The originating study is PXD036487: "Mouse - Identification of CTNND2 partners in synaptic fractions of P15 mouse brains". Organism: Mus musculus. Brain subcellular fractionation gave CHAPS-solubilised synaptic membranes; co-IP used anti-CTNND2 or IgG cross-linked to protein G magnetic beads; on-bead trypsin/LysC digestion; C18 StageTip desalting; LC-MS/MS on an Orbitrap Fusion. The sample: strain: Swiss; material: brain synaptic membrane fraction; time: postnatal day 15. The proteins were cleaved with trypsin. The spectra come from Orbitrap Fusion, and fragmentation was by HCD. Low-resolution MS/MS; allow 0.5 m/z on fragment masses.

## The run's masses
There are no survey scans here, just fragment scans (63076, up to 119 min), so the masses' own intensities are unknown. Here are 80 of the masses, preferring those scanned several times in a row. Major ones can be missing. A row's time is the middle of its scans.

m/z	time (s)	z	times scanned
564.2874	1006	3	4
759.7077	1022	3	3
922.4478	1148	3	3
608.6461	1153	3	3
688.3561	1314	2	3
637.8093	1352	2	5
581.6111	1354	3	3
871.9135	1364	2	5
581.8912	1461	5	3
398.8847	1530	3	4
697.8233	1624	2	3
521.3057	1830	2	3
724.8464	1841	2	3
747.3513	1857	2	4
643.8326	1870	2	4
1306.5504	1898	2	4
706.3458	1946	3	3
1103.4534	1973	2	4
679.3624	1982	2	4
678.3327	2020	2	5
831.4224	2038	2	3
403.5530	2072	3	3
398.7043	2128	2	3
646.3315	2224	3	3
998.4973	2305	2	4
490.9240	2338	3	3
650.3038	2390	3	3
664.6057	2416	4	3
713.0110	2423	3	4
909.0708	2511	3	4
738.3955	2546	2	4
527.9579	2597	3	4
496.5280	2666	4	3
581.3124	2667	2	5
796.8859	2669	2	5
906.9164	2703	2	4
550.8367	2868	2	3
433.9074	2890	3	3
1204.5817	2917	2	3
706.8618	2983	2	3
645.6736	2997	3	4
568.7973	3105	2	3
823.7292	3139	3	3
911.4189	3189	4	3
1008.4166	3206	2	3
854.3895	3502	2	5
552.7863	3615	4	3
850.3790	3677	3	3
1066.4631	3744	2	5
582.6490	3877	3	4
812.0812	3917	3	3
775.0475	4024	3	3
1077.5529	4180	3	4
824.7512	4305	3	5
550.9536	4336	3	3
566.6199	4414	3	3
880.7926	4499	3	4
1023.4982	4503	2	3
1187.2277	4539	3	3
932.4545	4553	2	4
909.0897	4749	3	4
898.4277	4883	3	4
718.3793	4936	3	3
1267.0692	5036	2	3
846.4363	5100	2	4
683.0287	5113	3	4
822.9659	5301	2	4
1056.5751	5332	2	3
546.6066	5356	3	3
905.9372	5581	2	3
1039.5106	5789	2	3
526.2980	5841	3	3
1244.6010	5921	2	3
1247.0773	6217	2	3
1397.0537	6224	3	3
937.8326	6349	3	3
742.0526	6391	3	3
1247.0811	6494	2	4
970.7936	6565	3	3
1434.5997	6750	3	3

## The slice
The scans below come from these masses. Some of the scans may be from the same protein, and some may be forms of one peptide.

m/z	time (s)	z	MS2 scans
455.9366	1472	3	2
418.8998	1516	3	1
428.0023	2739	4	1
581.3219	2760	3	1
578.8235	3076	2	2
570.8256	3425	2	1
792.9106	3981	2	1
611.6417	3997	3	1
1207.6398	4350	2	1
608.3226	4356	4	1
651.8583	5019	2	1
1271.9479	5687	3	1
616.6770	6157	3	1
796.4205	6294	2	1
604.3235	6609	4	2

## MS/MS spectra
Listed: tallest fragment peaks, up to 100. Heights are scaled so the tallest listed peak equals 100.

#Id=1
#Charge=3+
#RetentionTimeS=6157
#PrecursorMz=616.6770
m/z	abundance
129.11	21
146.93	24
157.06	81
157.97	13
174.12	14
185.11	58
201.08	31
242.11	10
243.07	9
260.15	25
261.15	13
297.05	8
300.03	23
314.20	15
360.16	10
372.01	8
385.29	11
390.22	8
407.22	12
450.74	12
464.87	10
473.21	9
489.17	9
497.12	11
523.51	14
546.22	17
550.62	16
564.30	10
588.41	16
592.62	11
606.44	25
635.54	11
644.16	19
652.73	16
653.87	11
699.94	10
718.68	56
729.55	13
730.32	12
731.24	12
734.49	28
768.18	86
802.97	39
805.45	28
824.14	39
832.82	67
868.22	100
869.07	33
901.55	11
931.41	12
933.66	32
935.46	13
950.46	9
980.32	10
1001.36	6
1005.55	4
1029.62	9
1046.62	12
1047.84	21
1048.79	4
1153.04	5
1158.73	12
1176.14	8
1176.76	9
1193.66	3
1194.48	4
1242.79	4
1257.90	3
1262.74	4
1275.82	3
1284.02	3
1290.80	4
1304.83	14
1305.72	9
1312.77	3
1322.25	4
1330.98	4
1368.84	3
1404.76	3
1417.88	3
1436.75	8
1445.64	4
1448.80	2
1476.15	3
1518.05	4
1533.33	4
Best match: IAEVMEELKAVEVFLK [99%]
Source protein: Kinase non-catalytic C-lobe domain-containing protein 1 (Kndc1, Q0KK55)
Fragment ions: 260.15 [y2+], 407.22 [y3+], 734.49 [y6+], 805.45 [y7+], 933.66 [y8+], 1046.62 [y9+], 588.41 [y10++], 1304.83 [y11+], 652.73 [y11++], 718.68 [y12++], 768.18 [y13++], 832.82 [y14++], 868.22 [y15++], 185.11 [b2+], 314.20 [b3+], 129.11 [y1-H2O+], 242.11 [y2-H2O+], 390.22 [y3-NH3+], 1029.62 [y9-NH3+], 157.06 [a2+], 1305.72 [y11+ 13C]

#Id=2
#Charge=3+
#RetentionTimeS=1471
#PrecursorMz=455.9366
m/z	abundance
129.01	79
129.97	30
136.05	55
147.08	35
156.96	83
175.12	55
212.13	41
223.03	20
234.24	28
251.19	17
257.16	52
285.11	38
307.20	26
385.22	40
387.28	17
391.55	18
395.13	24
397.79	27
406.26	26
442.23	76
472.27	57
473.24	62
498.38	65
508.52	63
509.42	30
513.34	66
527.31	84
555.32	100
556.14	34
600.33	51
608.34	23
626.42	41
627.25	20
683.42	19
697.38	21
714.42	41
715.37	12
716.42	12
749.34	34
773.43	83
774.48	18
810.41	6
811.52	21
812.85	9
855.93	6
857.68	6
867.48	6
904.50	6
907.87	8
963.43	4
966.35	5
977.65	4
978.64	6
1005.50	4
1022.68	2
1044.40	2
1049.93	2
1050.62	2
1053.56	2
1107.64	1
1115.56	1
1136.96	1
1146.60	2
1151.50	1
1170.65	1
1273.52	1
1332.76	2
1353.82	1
Best match: RLDGLPNSPIRK [99%]
Source protein: ATR-interacting protein (Atrip, Q8BMG1)
Fragment ions: 147.08 [y1+], 513.34 [y4+], 257.16 [y4++], 600.33 [y5+], 714.42 [y6+], 811.52 [y7+], 406.26 [y7++], 136.05 [b2++], 385.22 [b3+], 442.23 [b4+], 555.32 [b5+], 285.11 [y2-H2O+], 697.38 [y6-NH3+], 129.01 [a1+ or y1-H2O+], 556.14 [b5+ 13C], 715.37 [y6+ 13C]

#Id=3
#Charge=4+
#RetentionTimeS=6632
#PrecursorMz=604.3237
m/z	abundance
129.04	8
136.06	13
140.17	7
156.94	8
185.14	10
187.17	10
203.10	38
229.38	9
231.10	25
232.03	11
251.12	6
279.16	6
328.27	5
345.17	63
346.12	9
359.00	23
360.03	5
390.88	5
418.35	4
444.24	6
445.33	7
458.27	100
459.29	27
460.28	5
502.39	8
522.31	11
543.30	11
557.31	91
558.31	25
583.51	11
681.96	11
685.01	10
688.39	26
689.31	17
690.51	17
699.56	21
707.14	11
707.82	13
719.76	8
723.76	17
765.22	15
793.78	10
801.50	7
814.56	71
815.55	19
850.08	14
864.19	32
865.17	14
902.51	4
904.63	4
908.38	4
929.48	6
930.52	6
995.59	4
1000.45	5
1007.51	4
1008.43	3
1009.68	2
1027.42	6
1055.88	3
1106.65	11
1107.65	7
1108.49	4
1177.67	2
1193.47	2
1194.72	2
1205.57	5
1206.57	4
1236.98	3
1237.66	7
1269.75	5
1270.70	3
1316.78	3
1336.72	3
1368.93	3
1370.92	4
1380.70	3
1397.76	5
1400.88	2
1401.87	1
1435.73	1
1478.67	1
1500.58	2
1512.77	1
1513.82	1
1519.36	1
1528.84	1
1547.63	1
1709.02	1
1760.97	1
Best match: TEQYVELHKGEVVDVMVIGRL [99%]
Source protein: Gephyrin (Gphn, Q8BUV3)
Fragment ions: 345.17 [y3+], 458.27 [y4+], 557.31 [y5+], 279.16 [y5++], 688.39 [y6+], 902.51 [y8+], 231.10 [b2+], 359.00 [b3+], 522.31 [b4+], 1000.45 [b8+], 1512.77 [b13+], 814.56 [b14++], 543.30 [b14+++], 864.19 [b15++], 929.48 [b16++], 1397.76 [y13-NH3+], 203.10 [a2+], 707.82 [y13++ or b12++], 136.06 [imm. Y], 360.03 [b3+ 13C], 459.29 [y4+ 13C], 558.31 [y5+ 13C], 1513.82 [b13+ 13C]

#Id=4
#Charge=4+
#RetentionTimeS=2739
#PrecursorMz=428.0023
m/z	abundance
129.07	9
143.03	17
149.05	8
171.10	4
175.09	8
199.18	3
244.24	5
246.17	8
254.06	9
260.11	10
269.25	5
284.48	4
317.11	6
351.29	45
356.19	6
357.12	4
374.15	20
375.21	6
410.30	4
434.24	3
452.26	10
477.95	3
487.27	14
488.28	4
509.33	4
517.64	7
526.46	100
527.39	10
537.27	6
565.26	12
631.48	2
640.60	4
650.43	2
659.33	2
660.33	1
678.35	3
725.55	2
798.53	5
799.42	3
Best match: MQGILDPRPTIIKAR [99%]
Source protein: Gephyrin (Gphn, Q8BUV3)
Fragment ions: 175.09 [y1+], 246.17 [y2+], 374.15 [y3+], 487.27 [y4+], 244.24 [y4++], 798.53 [y7+], 526.46 [y9++], 640.60 [y11++], 260.11 [b2+], 317.11 [b3+], 356.19 [y3-H2O+], 351.29 [y9+++ or y6++], 375.21 [y3+ 13C], 488.28 [y4+ 13C], 799.42 [y7+ 13C]

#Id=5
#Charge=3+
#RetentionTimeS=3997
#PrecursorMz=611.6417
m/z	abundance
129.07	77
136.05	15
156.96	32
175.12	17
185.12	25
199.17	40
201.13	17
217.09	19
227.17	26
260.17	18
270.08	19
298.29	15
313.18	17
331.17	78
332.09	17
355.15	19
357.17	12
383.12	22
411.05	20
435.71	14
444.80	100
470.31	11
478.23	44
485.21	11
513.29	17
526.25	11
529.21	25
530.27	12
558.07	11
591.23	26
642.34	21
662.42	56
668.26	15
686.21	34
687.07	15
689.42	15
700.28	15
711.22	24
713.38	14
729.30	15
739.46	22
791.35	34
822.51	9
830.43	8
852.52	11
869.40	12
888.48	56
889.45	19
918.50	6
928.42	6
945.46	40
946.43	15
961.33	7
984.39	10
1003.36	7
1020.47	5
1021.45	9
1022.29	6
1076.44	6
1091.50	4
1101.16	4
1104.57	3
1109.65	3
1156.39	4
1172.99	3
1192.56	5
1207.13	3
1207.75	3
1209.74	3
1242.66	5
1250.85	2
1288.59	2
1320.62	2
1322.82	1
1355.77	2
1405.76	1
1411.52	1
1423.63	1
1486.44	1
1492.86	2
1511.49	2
Best match: KMPGDLSTDPEALFPSK [99%]
Source protein: Kinase non-catalytic C-lobe domain-containing protein 1 (Kndc1, Q0KK55)
Fragment ions: 331.17 [y3+], 478.23 [y4+], 591.23 [y5+], 662.42 [y6+], 791.35 [y7+], 888.48 [y8+], 444.80 [y8++], 1003.36 [y9+], 1104.57 [y10+], 260.17 [b2+], 357.17 [b3+], 529.21 [b5+], 642.34 [b6+], 729.30 [b7+], 830.43 [b8+], 945.46 [b9+], 1242.66 [b12+], 1355.77 [b13+], 129.07 [y1-H2O+], 217.09 [y2-NH3+], 313.18 [y3-H2O+], 435.71 [y8-H2O++], 928.42 [b9-NH3+], 530.27 [b5+ 13C], 889.45 [y8+ 13C], 946.43 [b9+ 13C]

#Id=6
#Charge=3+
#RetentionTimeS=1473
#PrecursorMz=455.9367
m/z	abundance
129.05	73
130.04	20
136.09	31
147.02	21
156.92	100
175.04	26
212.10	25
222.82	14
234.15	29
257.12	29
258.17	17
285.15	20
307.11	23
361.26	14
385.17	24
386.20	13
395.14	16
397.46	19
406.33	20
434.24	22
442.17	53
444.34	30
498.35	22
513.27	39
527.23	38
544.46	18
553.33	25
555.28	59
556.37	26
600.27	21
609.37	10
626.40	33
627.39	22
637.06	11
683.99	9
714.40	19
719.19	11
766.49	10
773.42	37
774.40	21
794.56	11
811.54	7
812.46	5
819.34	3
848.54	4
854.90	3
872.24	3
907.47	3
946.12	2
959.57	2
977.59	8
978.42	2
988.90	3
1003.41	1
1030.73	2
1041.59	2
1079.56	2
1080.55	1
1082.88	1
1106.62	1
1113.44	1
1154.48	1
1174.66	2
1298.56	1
The same precursor as scan 2 and at about the same time. The peaks in common include scan 2's b5+, y1+, y4+, y4++, y5+, y6+, y7+ and y7++.
Best match: RLDGLPNSPIRK [99%]
Source protein: ATR-interacting protein (Atrip, Q8BMG1)
Fragment ions: 147.02 [y1+], 513.27 [y4+], 257.12 [y4++], 600.27 [y5+], 714.40 [y6+], 811.54 [y7+], 406.33 [y7++], 136.09 [b2++], 385.17 [b3+], 442.17 [b4+], 555.28 [b5+], 766.49 [b7+], 285.15 [y2-H2O+], 907.47 [y8-NH3+], 527.23 [a5+], 129.05 [a1+ or y1-H2O+], 556.37 [b5+ 13C]

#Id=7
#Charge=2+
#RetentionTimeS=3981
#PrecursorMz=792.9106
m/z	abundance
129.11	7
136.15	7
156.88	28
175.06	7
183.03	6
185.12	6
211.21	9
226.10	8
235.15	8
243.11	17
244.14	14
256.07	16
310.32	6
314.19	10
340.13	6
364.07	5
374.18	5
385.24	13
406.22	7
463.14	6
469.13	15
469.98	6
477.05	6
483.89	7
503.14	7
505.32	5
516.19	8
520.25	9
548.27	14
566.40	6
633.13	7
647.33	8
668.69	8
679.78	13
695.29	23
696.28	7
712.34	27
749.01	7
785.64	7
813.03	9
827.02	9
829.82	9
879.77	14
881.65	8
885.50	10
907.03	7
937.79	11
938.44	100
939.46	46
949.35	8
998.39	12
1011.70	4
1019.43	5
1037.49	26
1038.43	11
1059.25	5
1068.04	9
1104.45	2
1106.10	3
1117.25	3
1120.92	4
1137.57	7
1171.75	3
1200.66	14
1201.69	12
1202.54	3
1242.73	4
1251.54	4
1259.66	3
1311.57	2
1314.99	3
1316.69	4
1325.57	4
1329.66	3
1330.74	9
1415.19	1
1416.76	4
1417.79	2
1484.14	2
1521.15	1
Best match: AALEYVPEPELEPK [90%]
Source protein: Kinase non-catalytic C-lobe domain-containing protein 1 (Kndc1, Q0KK55)
Fragment ions: 244.14 [y2+], 712.34 [y6+], 938.44 [y8+], 1037.49 [y9+], 1200.66 [y10+], 1329.66 [y11+], 256.07 [b3+], 385.24 [b4+], 548.27 [b5+], 647.33 [b6+], 129.11 [y1-H2O+], 226.10 [y2-H2O+], 695.29 [y6-NH3+], 1019.43 [y9-H2O+], 1311.57 [y11-H2O+], 520.25 [a5+], 136.15 [imm. Y], 696.28 [y6-NH3+ 13C], 939.46 [y8+ 13C], 1038.43 [y9+ 13C], 1201.69 [y10+ 13C]

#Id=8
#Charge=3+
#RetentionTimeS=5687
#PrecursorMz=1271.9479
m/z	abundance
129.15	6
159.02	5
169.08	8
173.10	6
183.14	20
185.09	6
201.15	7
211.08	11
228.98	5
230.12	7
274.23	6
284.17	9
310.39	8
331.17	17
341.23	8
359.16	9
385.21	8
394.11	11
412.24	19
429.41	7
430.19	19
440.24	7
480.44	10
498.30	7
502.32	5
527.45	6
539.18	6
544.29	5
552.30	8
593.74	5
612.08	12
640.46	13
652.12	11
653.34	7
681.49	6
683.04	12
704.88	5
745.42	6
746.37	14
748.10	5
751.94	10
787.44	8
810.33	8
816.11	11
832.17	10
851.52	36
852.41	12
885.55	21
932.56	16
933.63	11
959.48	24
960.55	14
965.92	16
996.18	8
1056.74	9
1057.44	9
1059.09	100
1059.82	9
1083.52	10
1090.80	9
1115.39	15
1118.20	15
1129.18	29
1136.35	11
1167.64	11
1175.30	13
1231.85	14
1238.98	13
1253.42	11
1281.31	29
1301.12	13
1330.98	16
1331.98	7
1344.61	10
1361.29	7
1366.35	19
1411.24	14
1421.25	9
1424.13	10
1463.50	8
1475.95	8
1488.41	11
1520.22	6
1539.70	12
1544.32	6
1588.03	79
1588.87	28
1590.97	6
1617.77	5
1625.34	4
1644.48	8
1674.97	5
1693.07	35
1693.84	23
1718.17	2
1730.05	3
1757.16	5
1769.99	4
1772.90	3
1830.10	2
Best match: VTTGAPIPCGADAVVQVEDTELIRESDDGTEELEVR [90%]
Source protein: Gephyrin (Gphn, Q8BUV3)
Fragment ions: 932.56 [y8+], 996.18 [y17++], 1118.20 [y19++], 1167.64 [y20++], 1231.85 [y21++], 1281.31 [y22++], 1330.98 [y23++], 1366.35 [y24++], 1424.13 [y25++], 1539.70 [y28++], 1588.03 [y29++], 1059.09 [y29+++], 1644.48 [y30++], 1693.07 [y31++], 1129.18 [y31+++], 1757.16 [y33++], 1238.98 [y35+++], 201.15 [b2+], 359.16 [b4+], 430.19 [b5+], 527.45 [b6+], 640.46 [b7+], 1083.52 [b12+], 385.21 [y3-H2O+], 498.30 [y4-H2O+], 183.14 [b2-H2O+], 284.17 [b3-H2O+], 341.23 [b4-H2O+], 412.24 [b5-H2O+], 173.10 [a2+], 331.17 [a4+], 933.63 [y8+ 13C]

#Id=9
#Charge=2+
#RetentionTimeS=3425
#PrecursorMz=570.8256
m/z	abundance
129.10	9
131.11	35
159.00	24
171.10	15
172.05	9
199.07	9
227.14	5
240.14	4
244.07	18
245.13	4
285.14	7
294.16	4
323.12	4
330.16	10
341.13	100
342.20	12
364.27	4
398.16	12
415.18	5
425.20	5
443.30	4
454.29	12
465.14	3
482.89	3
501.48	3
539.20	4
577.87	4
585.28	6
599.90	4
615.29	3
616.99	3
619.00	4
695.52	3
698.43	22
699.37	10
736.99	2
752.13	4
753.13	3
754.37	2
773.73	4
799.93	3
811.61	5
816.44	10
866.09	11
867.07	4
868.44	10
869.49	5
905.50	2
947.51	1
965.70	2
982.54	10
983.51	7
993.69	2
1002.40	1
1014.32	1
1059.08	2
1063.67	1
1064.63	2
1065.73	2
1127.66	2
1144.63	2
Best match: SANGLLMLPPK [99%]
Source protein: Gephyrin (Gphn, Q8BUV3)
Fragment ions: 244.07 [y2+], 341.13 [y3+], 454.29 [y4+], 585.28 [y5+], 698.43 [y6+], 868.44 [y8+], 982.54 [y9+], 159.00 [b2+], 330.16 [b4+], 443.30 [b5+], 129.10 [y1-H2O+], 227.14 [y2-NH3+], 323.12 [y3-H2O+], 425.20 [b5-H2O+], 539.20 [b6-NH3+], 131.11 [a2+], 415.18 [a5+], 699.37 [y6+ 13C], 983.51 [y9+ 13C]

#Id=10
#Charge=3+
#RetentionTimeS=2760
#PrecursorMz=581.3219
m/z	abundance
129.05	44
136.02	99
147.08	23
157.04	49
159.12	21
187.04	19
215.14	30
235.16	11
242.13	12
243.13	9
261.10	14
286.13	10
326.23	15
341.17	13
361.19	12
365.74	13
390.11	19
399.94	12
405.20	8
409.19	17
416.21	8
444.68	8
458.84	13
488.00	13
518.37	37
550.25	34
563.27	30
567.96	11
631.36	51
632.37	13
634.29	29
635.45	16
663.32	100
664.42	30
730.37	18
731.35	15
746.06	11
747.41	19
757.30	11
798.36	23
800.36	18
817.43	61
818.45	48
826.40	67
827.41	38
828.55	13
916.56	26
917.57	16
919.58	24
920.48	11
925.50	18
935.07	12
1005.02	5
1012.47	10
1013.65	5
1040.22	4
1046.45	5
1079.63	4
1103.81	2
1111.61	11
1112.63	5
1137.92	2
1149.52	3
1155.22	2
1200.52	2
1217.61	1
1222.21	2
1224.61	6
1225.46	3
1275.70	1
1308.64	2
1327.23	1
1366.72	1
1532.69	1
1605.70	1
Best match: TRYEIYVSVLKEGGK [99%]
Source protein: PH and SEC7 domain-containing protein 3 (Psd3, Q2PFD7)
Fragment ions: 147.08 [y1+], 261.10 [y3+], 390.11 [y4+], 518.37 [y5+], 631.36 [y6+], 730.37 [y7+], 365.74 [y7++], 817.43 [y8+], 409.19 [y8++], 916.56 [y9+], 458.84 [y9++], 1079.63 [y10+], 550.25 [b4+], 663.32 [b5+], 826.40 [b6+], 925.50 [b7+], 1012.47 [b8+], 1111.61 [b9+], 1224.61 [b10+], 129.05 [y1-H2O+], 187.04 [y2-NH3+], 798.36 [b14++ or a6+], 136.02 [imm. Y], 632.37 [y6+ 13C], 664.42 [b5+ 13C], 827.41 [b6+ 13C], 917.57 [y9+ 13C], 1013.65 [b8+ 13C], 1112.63 [b9+ 13C], 1225.46 [b10+ 13C]

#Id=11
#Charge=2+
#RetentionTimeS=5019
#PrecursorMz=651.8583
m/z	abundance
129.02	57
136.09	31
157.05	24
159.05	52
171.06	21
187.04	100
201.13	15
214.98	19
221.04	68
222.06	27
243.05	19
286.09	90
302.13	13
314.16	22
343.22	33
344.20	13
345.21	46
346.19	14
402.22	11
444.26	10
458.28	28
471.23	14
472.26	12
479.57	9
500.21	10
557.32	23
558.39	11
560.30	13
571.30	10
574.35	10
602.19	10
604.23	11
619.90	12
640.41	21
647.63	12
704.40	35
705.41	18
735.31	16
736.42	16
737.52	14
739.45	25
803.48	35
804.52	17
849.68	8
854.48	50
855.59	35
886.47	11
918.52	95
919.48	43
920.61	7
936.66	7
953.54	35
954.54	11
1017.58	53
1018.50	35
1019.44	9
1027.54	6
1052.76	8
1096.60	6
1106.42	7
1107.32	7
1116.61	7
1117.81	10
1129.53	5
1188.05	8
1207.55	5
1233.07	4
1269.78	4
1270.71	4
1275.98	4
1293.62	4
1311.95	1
Compared with scan 3, this peptide measures about 1111.56 Da lighter. Recurring here: scan 3's y3+, y4+ and y5+.
Best match: GEVVDVM[Oxidation]VIGRL [99%]
Source protein: Gephyrin (Gphn, Q8BUV3)
Fragment ions: 345.21 [y3+], 458.28 [y4+], 557.32 [y5+], 704.40 [y6+], 803.48 [y7+], 402.22 [y7++], 918.52 [y8+], 1017.58 [y9+], 1116.61 [y10+], 187.04 [b2+], 286.09 [b3+], 500.21 [b5+], 159.05 [a2+], 571.30 [a6+], 558.39 [y5+ 13C], 705.41 [y6+ 13C], 804.52 [y7+ 13C], 919.48 [y8+ 13C], 1018.50 [y9+ 13C]

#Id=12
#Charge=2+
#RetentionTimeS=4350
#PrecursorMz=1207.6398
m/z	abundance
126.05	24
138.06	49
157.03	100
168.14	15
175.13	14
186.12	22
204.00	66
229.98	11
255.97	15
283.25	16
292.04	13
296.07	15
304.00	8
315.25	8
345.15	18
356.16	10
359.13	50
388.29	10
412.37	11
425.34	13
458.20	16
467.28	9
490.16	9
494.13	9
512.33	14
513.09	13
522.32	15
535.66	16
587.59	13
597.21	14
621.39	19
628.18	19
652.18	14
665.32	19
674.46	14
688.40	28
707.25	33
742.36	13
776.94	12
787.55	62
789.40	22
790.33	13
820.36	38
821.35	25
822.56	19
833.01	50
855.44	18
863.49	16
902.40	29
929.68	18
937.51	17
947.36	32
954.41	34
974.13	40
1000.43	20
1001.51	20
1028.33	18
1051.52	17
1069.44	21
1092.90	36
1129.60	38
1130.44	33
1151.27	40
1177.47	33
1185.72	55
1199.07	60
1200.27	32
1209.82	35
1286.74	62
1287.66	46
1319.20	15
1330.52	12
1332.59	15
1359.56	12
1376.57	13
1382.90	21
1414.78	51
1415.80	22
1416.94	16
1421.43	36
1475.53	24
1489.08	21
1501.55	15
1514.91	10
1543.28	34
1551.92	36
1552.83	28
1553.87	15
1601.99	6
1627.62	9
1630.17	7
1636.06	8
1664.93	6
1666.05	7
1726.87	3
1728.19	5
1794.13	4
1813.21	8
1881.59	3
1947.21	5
The same neutral mass as scan 3, in a different charge state, but 38 min earlier. Recurring here: that scan's b3+, b4+, b8+, b16++, y3+, y4+, y6+ and y8+.
Best match: TEQYVELHKGEVVDVMVIGRL [99%]
Source protein: Gephyrin (Gphn, Q8BUV3)
Fragment ions: 345.15 [y3+], 458.20 [y4+], 688.40 [y6+], 787.55 [y7+], 902.40 [y8+], 1286.74 [y12+], 1414.78 [y13+], 1551.92 [y14+], 776.94 [y14++], 1664.93 [y15+], 833.01 [y15++], 1794.13 [y16+], 947.36 [y17++], 1092.90 [y19++], 359.13 [b3+], 522.32 [b4+], 621.39 [b5+], 863.49 [b7+], 1000.43 [b8+], 1185.72 [b10+], 1726.87 [b15+], 929.68 [b16++], 1199.07 [precursor-H2O++], 1287.66 [y12+ 13C], 1415.80 [y13+ 13C], 1552.83 [y14+ 13C], 1666.05 [y15+ 13C]

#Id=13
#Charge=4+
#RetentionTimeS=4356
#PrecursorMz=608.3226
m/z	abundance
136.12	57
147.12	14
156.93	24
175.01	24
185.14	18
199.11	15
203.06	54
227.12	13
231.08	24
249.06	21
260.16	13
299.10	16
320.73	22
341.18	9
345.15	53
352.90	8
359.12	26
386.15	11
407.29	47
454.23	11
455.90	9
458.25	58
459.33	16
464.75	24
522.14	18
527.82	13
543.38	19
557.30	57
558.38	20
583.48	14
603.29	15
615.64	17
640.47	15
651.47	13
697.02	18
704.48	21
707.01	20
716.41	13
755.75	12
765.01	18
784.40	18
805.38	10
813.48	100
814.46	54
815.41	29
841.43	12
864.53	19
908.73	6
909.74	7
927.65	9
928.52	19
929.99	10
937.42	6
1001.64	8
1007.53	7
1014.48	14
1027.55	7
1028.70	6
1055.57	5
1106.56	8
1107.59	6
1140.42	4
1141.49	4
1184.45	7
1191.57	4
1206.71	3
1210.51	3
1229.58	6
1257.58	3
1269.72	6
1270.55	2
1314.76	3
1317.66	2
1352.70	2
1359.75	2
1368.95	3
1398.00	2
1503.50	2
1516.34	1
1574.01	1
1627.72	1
Relative to scan 3, the neutral mass is about 16.00 Da heavier. Recurring here: scan 3's b2+, b3+, b4+, b14+++, y3+, y4+ and y5+. Shifted by that mass, divided by the ion's charge: that scan's b16++ to 937.42, y6+ to 704.48.
Best match: TEQYVELHKGEVVDVM[Oxidation]VIGRL [99%]
Source protein: Gephyrin (Gphn, Q8BUV3)
Fragment ions: 345.15 [y3+], 458.25 [y4+], 557.30 [y5+], 704.48 [y6+], 352.90 [y6++], 784.40 [y14++], 841.43 [y15++], 231.08 [b2+], 359.12 [b3+], 522.14 [b4+], 1314.76 [b11+], 1627.72 [b14+], 543.38 [b14+++], 937.42 [b16++], 1027.55 [y18-H2O++], 341.18 [b3-H2O+], 805.38 [b14-H2O++], 928.52 [b16-H2O++], 203.06 [a2+], 136.12 [imm. Y], 459.33 [y4+ 13C], 558.38 [y5+ 13C]

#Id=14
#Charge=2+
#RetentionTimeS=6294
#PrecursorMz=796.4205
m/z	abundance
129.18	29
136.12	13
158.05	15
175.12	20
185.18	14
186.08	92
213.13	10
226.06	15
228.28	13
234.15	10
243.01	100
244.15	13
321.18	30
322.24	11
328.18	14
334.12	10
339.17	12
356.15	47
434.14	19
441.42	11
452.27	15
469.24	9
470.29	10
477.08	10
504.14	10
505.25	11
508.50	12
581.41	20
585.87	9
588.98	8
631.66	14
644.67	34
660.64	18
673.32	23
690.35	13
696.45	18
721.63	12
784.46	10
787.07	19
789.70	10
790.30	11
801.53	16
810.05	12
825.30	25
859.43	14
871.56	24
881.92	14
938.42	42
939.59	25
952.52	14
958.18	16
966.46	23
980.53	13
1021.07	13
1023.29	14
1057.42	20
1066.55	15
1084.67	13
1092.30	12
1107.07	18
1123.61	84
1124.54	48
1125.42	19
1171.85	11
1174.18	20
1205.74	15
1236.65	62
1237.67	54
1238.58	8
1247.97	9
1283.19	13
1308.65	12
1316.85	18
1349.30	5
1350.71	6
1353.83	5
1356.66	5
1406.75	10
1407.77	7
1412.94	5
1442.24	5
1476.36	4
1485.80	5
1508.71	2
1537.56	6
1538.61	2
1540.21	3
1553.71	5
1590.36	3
Best match: NAGLLGQLEDFISSK [99%]
Source protein: Kinase non-catalytic C-lobe domain-containing protein 1 (Kndc1, Q0KK55)
Fragment ions: 234.15 [y2+], 321.18 [y3+], 434.14 [y4+], 581.41 [y5+], 696.45 [y6+], 825.30 [y7+], 938.42 [y8+], 1066.55 [y9+], 1123.61 [y10+], 1236.65 [y11+], 1406.75 [y13+], 186.08 [b2+], 243.01 [b3+], 356.15 [b4+], 469.24 [b5+], 129.18 [y1-H2O+], 226.06 [b3-NH3+], 339.17 [b4-NH3+], 452.27 [b5-NH3+], 158.05 [a2+], 328.18 [a4+], 939.59 [y8+ 13C], 1124.54 [y10+ 13C], 1237.67 [y11+ 13C], 1407.77 [y13+ 13C]

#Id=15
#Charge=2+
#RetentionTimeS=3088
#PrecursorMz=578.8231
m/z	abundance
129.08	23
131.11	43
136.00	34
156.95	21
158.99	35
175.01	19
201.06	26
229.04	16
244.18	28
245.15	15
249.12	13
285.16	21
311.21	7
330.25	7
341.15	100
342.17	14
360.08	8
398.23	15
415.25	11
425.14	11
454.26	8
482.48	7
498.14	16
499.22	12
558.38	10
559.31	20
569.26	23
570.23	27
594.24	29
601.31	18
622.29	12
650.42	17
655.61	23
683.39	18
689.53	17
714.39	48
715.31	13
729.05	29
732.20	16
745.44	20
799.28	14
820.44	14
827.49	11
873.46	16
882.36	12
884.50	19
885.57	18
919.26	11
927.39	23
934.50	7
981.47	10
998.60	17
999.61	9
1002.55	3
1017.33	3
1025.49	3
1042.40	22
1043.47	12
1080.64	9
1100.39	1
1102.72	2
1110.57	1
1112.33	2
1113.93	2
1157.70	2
Against scan 9, this peptide measures about 15.99 Da heavier. Shared peaks include that scan's b2+, b4+, y2+, y3+ and y4+. Shifted by that mass: that scan's y5+ to 601.31, y6+ to 714.39, y8+ to 884.50, y9+ to 998.60.
Best match: SANGLLM[Oxidation]LPPK [99%]
Source protein: Gephyrin (Gphn, Q8BUV3)
Fragment ions: 244.18 [y2+], 341.15 [y3+], 454.26 [y4+], 601.31 [y5+], 714.39 [y6+], 827.49 [y7+], 884.50 [y8+], 998.60 [y9+], 158.99 [b2+], 330.25 [b4+], 129.08 [y1-H2O+], 981.47 [y9-NH3+], 425.14 [b5-H2O+], 799.28 [b8-NH3+], 131.11 [a2+], 715.31 [y6+ 13C], 999.61 [y9+ 13C]

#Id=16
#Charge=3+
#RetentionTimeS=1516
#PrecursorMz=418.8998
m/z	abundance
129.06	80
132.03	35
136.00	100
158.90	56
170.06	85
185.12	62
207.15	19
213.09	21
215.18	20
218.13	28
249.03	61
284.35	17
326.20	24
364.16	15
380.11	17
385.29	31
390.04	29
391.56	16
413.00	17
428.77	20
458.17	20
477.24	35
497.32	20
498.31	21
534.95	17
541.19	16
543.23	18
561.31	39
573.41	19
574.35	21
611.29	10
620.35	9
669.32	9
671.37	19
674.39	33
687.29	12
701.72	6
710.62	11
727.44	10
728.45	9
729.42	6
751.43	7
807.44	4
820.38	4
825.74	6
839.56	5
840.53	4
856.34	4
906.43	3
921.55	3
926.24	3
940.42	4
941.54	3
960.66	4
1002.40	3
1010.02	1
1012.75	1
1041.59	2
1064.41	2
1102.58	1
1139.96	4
Best match: WVLEHISKDK [99%]
Source protein: Nuclease EXOG, mitochondrial (Exog, Q8C163)
Fragment ions: 132.03 [y2++], 477.24 [y4+], 727.44 [y6+], 364.16 [y6++], 856.34 [y7+], 428.77 [y7++], 534.95 [y9++], 497.32 [b8++], 129.06 [y1-H2O+], 573.41 [y5-NH3+], 839.56 [y7-NH3+], 390.04 [y3+ or b6++], 413.00 [precursor-H2O+++], 158.90 [imm. W]

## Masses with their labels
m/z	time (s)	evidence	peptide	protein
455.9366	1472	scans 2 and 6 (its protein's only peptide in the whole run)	RLDGLPNSPIRK	Atrip (rests on one peptide)
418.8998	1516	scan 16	WVLEHISKDK	Exog
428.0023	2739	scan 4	MQGILDPRPTIIKAR	Gphn
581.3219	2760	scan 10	TRYEIYVSVLKEGGK	Psd3
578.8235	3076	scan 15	SANGLLM[Oxidation]LPPK	Gphn
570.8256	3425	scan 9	SANGLLMLPPK	Gphn
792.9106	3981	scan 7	AALEYVPEPELEPK	Kndc1
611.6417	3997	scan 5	KMPGDLSTDPEALFPSK	Kndc1
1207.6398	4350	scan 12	TEQYVELHKGEVVDVMVIGRL	Gphn
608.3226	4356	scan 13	TEQYVELHKGEVVDVM[Oxidation]VIGRL	Gphn
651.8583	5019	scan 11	GEVVDVM[Oxidation]VIGRL	Gphn
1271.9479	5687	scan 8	VTTGAPIPCGADAVVQVEDTELIRESDDGTEELEVR	Gphn
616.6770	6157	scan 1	IAEVMEELKAVEVFLK	Kndc1
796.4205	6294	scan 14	NAGLLGQLEDFISSK	Kndc1
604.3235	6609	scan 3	TEQYVELHKGEVVDVMVIGRL	Gphn

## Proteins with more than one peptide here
- Scans 1, 5, 7 and 14: 4 peptides of Kinase non-catalytic C-lobe domain-containing protein 1 (Kndc1, Q0KK55). These scans cover residues 132-145, 228-244, 1331-1345 and 1602-1617 of its 1742 residues.
- Scans 3, 4, 8, 9, 11, 12, 13 and 15: 5 peptides of Gephyrin (Gphn, Q8BUV3). These scans cover residues 444-479, 679-693 and 738-769 of its 769 residues.